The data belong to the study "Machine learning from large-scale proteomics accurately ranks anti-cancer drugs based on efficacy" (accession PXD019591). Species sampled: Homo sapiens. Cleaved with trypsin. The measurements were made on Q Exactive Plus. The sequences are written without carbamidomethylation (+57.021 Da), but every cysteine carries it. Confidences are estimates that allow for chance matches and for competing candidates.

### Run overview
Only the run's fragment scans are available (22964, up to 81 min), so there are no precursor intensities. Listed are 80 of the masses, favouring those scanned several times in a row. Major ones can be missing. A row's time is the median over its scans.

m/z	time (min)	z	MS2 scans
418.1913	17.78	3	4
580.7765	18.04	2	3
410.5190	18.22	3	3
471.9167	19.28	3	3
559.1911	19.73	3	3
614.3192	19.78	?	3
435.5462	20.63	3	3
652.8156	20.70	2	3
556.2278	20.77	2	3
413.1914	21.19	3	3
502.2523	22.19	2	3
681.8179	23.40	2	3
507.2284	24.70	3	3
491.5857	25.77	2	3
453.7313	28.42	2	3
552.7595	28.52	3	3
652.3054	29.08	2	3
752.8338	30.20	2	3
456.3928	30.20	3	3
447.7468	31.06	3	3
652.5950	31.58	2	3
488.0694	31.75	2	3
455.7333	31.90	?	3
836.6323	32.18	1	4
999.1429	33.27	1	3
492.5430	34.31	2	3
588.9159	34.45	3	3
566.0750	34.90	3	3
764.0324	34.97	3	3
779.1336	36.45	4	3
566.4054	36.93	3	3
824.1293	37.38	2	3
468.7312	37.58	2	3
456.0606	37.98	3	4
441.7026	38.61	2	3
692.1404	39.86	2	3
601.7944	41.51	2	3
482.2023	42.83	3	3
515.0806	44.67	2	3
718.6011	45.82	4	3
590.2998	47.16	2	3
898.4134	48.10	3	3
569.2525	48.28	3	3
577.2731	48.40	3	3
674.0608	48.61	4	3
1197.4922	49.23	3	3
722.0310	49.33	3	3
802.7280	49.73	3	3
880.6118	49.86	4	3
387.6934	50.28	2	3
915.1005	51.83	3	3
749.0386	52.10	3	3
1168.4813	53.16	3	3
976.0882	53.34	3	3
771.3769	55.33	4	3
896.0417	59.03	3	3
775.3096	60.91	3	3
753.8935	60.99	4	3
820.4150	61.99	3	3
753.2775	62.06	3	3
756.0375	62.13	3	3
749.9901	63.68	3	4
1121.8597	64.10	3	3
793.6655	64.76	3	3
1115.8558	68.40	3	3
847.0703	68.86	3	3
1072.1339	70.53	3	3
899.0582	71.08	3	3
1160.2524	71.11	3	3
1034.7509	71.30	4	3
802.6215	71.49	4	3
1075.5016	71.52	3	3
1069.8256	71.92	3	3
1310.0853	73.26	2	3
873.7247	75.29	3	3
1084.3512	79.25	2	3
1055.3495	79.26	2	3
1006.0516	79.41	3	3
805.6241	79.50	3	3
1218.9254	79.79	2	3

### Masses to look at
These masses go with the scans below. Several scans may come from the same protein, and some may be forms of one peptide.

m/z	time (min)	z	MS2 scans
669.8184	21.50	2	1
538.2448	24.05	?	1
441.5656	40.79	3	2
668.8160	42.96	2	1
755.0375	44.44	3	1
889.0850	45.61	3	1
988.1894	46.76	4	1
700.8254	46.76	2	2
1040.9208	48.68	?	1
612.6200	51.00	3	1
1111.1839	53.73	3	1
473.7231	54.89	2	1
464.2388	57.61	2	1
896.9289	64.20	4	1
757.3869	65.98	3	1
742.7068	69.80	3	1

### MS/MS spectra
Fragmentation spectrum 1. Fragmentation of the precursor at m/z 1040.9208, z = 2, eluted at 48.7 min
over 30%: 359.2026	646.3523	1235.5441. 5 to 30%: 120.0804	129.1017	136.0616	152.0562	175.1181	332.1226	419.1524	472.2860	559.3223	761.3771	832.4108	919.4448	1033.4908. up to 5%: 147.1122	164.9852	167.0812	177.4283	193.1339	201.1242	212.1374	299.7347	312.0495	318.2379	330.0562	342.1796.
Putative IDs:
1. LSFS[Phospho]DSESDNSADSSLPSR [0.65]
2. LSFSDS[Phospho]ESDNSADSSLPSR [0.25]
3. LS[Phospho]FSDSESDNSADSSLPSR [0.05]
Fragment ions (first sequence): imm F (120.08); y1 (175.12); b2 (201.12); y3-17 (342.18); y3 (359.20); y4 (472.29); y5 (559.32); y6 (646.35); y7 (761.38); y8 (832.41); y9 (919.44); y10 (1033.49); y12 (1235.54)

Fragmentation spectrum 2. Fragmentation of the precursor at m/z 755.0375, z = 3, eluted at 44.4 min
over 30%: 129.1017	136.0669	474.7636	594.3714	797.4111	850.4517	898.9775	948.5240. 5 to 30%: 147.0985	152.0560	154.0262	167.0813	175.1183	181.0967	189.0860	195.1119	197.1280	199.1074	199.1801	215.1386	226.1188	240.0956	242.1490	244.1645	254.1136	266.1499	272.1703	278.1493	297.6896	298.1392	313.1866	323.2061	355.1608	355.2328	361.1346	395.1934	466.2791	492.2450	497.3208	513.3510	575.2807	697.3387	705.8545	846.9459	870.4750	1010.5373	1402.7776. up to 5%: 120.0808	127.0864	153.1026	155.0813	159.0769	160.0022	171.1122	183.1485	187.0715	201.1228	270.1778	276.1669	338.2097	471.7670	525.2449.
Putative IDs: unidentified

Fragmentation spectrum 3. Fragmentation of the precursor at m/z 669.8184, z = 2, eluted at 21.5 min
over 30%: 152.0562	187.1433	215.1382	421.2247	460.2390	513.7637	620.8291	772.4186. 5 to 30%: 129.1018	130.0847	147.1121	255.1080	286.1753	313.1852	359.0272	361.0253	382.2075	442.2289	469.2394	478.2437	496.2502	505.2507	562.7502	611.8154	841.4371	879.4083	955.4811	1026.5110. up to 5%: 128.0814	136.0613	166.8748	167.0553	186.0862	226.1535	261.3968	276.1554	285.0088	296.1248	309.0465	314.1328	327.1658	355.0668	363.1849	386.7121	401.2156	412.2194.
Putative IDs:
1. TIANS[Phospho]PSKPSEK [0.99]
Fragment ions: y1-18 (129.10); y1-17 (130.08); y1 (147.11); internal-AN (186.09); a2 (187.14); b2 (215.14); internal-KP (226.15); y2 (276.16); b3 (286.18); internal-PSE-18 (296.12); internal-PSK (313.19); internal-PSE (314.13); y3 (363.18); b4-18 (382.21); y7(2+) (386.71); y8-98(2+) (421.22); y4-18 (442.23); y4 (460.24); b5-98 (469.24); y9-98(2+) (478.24); y10-98(2+) (513.76); y10(2+) (562.75); p-98(2+) (620.83); y7 (772.42); y8-98 (841.44); y9-98 (955.48); y10-98 (1026.51)

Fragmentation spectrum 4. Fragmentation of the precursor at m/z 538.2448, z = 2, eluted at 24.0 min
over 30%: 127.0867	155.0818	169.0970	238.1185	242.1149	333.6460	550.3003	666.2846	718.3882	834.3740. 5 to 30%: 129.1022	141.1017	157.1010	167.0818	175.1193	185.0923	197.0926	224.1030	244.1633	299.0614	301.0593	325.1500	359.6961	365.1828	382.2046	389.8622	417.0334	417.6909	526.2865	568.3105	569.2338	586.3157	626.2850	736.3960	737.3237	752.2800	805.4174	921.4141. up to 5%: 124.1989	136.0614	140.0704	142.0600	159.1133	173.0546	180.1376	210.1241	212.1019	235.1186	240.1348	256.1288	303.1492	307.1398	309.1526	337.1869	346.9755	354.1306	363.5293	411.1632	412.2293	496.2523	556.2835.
Putative IDs:
1. GPSPAPASS[Phospho]PK [0.98]
Fragment ions: a2 (127.09); y1-18 (129.10); internal-PA-28 (141.10); b2 (155.08); internal-PS-18 (167.08); internal-PA (169.10); internal-PS (185.09); b3-18 (224.10); internal-SPA-18 (238.12); internal-APA (240.13); b3 (242.11); y2 (244.16); internal-SPA (256.13); y6(2+) (333.65); internal-PAPA (337.19); y3 (411.16); y8(2+) (417.69); y6-98 (568.31); y5 (569.23); y6 (666.28); y8-98 (736.40); y7 (737.32); y8 (834.37); y9 (921.41)

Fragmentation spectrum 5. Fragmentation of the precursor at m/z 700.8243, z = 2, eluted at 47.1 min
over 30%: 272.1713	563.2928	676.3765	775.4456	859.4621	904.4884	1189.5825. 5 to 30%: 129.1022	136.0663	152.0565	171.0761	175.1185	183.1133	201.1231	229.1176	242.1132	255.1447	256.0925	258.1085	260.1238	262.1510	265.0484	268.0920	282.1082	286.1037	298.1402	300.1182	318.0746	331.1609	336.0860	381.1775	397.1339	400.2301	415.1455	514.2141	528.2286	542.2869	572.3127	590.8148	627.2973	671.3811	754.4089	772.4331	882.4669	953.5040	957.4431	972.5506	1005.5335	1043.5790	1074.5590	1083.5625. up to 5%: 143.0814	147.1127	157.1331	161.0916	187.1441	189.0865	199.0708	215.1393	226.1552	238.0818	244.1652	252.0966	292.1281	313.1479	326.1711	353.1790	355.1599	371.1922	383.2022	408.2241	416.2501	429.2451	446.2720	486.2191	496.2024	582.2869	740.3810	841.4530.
Putative IDs:
1. IDS[Phospho]TEVIYQPR [0.99]
Fragment ions: y1 (175.12); a2 (201.12); b2 (229.12); y2-17 (255.14); y2 (272.17); internal-YQ (292.13); b3-98 (298.14); y3-17 (383.20); y3 (400.23); b5-98 (528.23); y4 (563.29); b6-98 (627.30); y5 (676.38); b7-98 (740.38); y6 (775.45); y7 (904.49); y8 (1005.53); y9-98 (1074.56); y10-98 (1189.58)

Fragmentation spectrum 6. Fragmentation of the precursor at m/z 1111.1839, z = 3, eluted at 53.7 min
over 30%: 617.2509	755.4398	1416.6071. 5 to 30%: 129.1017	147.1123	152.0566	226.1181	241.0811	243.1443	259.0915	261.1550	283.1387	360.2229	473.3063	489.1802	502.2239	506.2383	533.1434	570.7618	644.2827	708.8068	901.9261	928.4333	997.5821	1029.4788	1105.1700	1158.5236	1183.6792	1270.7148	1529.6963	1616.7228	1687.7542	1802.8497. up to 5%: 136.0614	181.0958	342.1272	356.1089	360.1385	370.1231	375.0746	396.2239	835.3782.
Putative IDs:
1. SREEDPTLTEEEISAMY[Phospho]SSVNKPGQLVNK [0.85]
2. SREEDPTLTEEEIS[Phospho]AMYSSVNKPGQLVNK [0.05]
3. SREEDPTLTEEEISAMYS[Phospho]SVNKPGQLVNK [0.05]
Fragment ions (first sequence): y1-18 (129.10); y1 (147.11); internal-EE-18 (241.08); y2-18 (243.14); internal-EE (259.09); y2 (261.16); internal-PGQ (283.14); internal-EDP (342.13); internal-TEE (360.14); y3 (360.22); internal-MY[Phospho] (375.07); internal-PGQL (396.22); y4 (473.31); internal-TEEE (489.18); b4 (502.22); b9-18(2+) (506.24); internal-SAMY[Phospho] (533.14); b10-18(2+) (570.76); b5 (617.25); b11(2+) (644.28); b12(2+) (708.81); y7 (755.44); b15-18(2+) (835.38); y16(2+) (901.93); b8 (928.43); y9 (997.58); b9 (1029.48); p-18(3+) (1105.17); b10 (1158.52); y11 (1183.68); y12 (1270.71); b12 (1416.61); b13 (1529.70); b14 (1616.72); b15 (1687.75); y16 (1802.85)

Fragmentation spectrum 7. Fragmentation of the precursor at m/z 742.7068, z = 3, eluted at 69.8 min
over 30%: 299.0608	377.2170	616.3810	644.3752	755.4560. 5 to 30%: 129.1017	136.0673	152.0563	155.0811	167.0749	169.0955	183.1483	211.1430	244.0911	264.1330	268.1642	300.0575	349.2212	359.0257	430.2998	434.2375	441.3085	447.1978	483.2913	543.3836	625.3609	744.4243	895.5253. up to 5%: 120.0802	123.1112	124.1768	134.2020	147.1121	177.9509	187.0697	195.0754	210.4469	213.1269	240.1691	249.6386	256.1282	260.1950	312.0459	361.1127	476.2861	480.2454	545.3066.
Putative IDs:
1. ADGAPSAAPPDGLLAS[Phospho]PDLGLLK [0.90]
Fragment ions: y1-18 (129.10); y1 (147.11); b2 (187.07); b3 (244.09); internal-APS (256.13); y2 (260.20); y4 (430.30); internal-PPDGL (480.25); y5 (543.38); y15-98(2+) (744.42); y7 (755.46); y9-98 (895.53)

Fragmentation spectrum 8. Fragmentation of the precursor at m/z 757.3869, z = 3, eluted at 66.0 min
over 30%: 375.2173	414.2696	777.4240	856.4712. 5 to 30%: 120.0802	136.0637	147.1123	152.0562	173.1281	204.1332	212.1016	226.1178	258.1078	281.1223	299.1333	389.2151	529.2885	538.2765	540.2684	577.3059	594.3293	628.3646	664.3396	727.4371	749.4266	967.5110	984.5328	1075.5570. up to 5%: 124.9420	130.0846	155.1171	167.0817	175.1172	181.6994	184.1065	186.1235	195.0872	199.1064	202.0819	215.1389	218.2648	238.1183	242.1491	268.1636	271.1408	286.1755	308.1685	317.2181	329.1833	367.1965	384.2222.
Putative IDs:
1. HGISTVS[Phospho]LPNSLQEVVDPLGK [0.65]
2. HGIS[Phospho]TVSLPNSLQEVVDPLGK [0.20]
3. HGIST[Phospho]VSLPNSLQEVVDPLGK [0.10]
Fragment ions (first sequence): y1-17 (130.08); y1 (147.11); internal-PN-28 (184.11); y2-18 (186.12); b2 (195.09); internal-NS (202.08); y2 (204.13); internal-PN (212.10); internal-LQ (242.15); internal-QE (258.11); internal-PLG (268.16); internal-PNS-18 (281.12); internal-PNS (299.13); b3 (308.17); y3 (317.22); internal-SLQ (329.18); b8-98(2+) (389.22); y4 (414.27); b11-98(2+) (538.28); b6-18 (577.31); y6 (628.36); b7-98 (664.34); y7 (727.44); b8-98 (777.42); y8 (856.47); y9-17 (967.51); y9 (984.53); b11-98 (1075.56)

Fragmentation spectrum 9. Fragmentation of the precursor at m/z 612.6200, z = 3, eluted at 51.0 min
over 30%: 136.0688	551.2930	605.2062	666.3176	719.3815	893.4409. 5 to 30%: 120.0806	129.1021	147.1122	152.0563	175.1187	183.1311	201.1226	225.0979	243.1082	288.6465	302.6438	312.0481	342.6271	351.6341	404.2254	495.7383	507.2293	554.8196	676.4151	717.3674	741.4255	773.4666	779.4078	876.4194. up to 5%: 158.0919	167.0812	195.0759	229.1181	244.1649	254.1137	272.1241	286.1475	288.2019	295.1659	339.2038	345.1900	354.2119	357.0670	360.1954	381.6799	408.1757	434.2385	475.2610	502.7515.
Putative IDs:
1. SHS[Phospho]VGGPLQNIDFTQR [0.95]
Fragment ions: imm F (120.08); y1-17 (158.09); y1 (175.12); internal-ID-28 (201.12); b2 (225.10); internal-ID (229.12); internal-QN (243.11); y2-17 (286.15); b7-98(2+) (302.64); internal-PLQ (339.20); b7-18(2+) (342.63); b7(2+) (351.63); y3 (404.23); b8(2+) (408.18); b6-98 (507.23); y4 (551.29); b6 (605.21); y5 (666.32); b8-98 (717.37); y6 (779.41); y7-17 (876.42); y7 (893.44)

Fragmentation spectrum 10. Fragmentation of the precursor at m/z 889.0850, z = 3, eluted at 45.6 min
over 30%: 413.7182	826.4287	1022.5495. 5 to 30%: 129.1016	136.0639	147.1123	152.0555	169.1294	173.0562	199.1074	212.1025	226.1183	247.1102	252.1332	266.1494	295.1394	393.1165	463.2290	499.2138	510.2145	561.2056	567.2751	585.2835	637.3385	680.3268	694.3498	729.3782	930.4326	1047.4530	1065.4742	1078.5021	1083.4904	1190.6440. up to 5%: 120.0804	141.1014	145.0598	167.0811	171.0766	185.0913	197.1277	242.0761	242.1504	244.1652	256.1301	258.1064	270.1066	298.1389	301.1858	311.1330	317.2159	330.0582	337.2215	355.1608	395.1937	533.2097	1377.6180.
Putative IDs:
1. TPTPSTPGDTQPNT[Phospho]PAPVPPAEDGIK [0.90]
Fragment ions: y1-18 (129.10); internal-GD-28 (145.06); y1 (147.11); internal-PS-18 (167.08); internal-GD (173.06); internal-PS (185.09); internal-PV (197.13); b2 (199.11); internal-PN (212.10); internal-QP (226.12); internal-TPG (256.13); internal-PAP (266.15); internal-PGD (270.11); internal-PAE (298.14); y3 (317.22); internal-PNT[Phospho] (393.12); internal-PPAE (395.19); y8(2+) (413.72); internal-PGDTQ (499.21); internal-PPAED (510.21); internal-PNT[Phospho]PA (561.21); b6-18 (567.28); b6 (585.28); y13-98(2+) (637.34); y7 (729.38); y8 (826.43); y10 (1022.55); b11-18 (1065.47); b11 (1083.49); y12 (1190.64); b14-98 (1377.62)

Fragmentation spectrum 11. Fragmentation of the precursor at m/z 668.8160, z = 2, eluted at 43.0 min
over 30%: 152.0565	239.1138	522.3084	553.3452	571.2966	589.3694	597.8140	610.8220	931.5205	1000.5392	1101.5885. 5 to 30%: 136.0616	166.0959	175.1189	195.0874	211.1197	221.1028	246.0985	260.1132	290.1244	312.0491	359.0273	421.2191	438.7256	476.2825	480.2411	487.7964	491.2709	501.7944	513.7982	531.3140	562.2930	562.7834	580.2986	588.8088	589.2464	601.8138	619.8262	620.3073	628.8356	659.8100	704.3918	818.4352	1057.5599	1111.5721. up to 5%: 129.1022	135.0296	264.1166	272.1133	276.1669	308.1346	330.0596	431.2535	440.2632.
Putative IDs:
1. HTS[Phospho]LNDLSLTR [0.99]
Fragment ions: y1 (175.12); a2 (211.12); b2-18 (221.10); b2 (239.11); y2 (276.17); b3-98 (308.13); b4-98 (421.22); y4 (476.28); y5 (589.37); p-98(2+) (619.83); p-18(2+) (659.81); y6 (704.39); y7 (818.44); y8 (931.52); y9-98 (1000.54); y10-98 (1101.59)

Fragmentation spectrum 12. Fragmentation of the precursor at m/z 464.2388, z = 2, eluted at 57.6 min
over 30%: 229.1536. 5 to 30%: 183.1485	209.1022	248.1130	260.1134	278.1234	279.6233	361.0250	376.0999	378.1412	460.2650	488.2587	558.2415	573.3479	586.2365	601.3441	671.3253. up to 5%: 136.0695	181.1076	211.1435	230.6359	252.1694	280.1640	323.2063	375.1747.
Putative IDs:
1. HAS[Phospho]PILPI [0.99]
Fragment ions: a2 (181.11); b2 (209.10); y2-18 (211.14); y2 (229.15); b3-98 (278.12); b4-98 (375.17); b3 (376.10); internal-S[Phospho]PI (378.14); b5-98 (488.26); a5 (558.24); b5 (586.24); b6-98 (601.34)

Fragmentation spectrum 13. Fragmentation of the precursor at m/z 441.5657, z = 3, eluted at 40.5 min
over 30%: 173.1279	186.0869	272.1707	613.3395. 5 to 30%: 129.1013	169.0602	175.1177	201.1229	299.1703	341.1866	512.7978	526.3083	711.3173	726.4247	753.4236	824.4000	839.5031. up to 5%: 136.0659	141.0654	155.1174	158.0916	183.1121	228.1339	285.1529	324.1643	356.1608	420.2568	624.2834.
Putative IDs:
1. TVANLLSGKS[Phospho]PR [0.99]
Fragment ions: y1-17 (158.09); a2 (173.13); y1 (175.12); b2-18 (183.11); internal-AN (186.09); b2 (201.12); internal-NL (228.13); y2 (272.17); internal-VAN (285.15); internal-ANL (299.17); y6(2+) (356.16); y8-98(2+) (420.26); y10-98(2+) (512.80); y5-98 (526.31); y6-98 (613.34); y5 (624.28); y6 (711.32); y7-98 (726.42); y7 (824.40); y8-98 (839.50)

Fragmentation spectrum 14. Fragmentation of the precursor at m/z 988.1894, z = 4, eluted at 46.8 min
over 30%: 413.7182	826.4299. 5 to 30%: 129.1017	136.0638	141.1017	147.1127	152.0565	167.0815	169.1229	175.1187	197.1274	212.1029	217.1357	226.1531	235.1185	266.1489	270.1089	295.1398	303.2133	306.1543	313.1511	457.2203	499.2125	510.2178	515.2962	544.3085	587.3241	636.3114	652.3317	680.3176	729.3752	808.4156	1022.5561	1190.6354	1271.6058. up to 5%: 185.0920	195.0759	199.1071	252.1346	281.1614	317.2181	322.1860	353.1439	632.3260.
Putative IDs: unidentified

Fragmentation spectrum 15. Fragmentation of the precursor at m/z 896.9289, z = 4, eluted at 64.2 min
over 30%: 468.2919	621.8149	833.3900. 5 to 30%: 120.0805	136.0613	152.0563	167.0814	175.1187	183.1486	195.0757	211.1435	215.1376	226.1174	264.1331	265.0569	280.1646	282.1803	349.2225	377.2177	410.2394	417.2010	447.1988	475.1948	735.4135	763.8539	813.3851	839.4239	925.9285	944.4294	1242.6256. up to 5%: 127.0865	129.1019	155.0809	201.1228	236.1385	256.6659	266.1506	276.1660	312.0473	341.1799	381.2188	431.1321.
Putative IDs:
1. GSVPS[Phospho]PS[Phospho]PRPQALDATQVPSPLPLAQPST[Phospho]PPVR [0.25]
2. GSVPS[Phospho]PSPRPQALDATQVPS[Phospho]PLPLAQPST[Phospho]PPVR [0.10]
3. GSVPS[Phospho]PS[Phospho]PRPQALDATQVPSPLPLAQPS[Phospho]TPPVR [0.05]
Fragment ions (first sequence): y1 (175.12); internal-PL-28 (183.15); internal-PL (211.14); b3-18 (226.12); internal-PS[Phospho] (265.06); y5-98(2+) (276.17); internal-PLA (282.18); b4 (341.18); internal-PQAL (410.24); y7(2+) (417.20); y4 (468.29); internal-T[Phospho]PPV (475.19); y11(2+) (621.81); y7-98 (735.41); y7 (833.39); y8-17 (944.43); y11 (1242.63)

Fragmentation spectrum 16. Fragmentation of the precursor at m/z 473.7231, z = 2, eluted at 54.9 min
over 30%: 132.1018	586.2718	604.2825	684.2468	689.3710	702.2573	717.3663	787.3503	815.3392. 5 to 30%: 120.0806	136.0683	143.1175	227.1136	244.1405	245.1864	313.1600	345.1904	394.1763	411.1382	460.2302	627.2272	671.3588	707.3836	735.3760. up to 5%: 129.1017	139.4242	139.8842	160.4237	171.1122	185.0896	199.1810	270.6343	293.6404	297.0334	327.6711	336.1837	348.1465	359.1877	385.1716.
Putative IDs:
1. SRS[Phospho]FSGLI [0.98]
Fragment ions: imm F (120.08); y1 (132.10); internal-GL-28 (143.12); internal-GL (171.11); b2-17 (227.11); b2 (244.14); y2 (245.19); b3-98 (313.16); b7-98(2+) (359.19); b3 (411.14); b4-98 (460.23); b6-98 (604.28); b5-18 (627.23); b6-18 (684.25); b6 (702.26); b7-98 (717.37); a7 (787.35); b7 (815.34)

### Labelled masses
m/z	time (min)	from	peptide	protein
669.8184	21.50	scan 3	TIANS[Phospho]PSKPSEK	SRFBP1
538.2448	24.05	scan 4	GPSPAPASS[Phospho]PK	SCAF1
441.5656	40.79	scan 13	TVANLLSGKS[Phospho]PR	TCOF1
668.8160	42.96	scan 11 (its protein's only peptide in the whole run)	HTS[Phospho]LNDLSLTR	JAKMIP1 (rests on one peptide)
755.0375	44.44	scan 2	unassigned	-
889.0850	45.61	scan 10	TPTPSTPGDTQPNT[Phospho]PAPVPPAEDGIK	CHD4
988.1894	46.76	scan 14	unassigned	-
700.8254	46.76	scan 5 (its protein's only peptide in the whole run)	IDS[Phospho]TEVIYQPR	STK11 (rests on one peptide)
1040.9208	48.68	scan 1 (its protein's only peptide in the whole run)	LSFS[Phospho]DSESDNSADSSLPSR (site uncertain)	MLLT1 (rests on one peptide)
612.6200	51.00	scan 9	SHS[Phospho]VGGPLQNIDFTQR	DENND4C
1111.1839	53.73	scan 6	SREEDPTLTEEEISAMY[Phospho]SSVNKPGQLVNK (site uncertain)	PAG1
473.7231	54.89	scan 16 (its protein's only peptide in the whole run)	SRS[Phospho]FSGLI	ARHGAP19 (rests on one peptide)
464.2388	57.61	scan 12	HAS[Phospho]PILPI	TMPO
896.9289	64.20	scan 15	GSVPS[Phospho]PS[Phospho]PRPQALDATQVPSPLPLAQPST[Phospho]PPVR (only a guess)	MED26, if the peptide is right
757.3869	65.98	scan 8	HGISTVS[Phospho]LPNSLQEVVDPLGK (site uncertain)	DENND4C
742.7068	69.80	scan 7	ADGAPSAAPPDGLLAS[Phospho]PDLGLLK	JUND

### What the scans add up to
- Scans 8 and 9: 2 peptides of DENN domain-containing protein 4C (DENND4C, Q5VZ89). These scans cover residues 1638-1653 and 1656-1676 of its 1909 residues.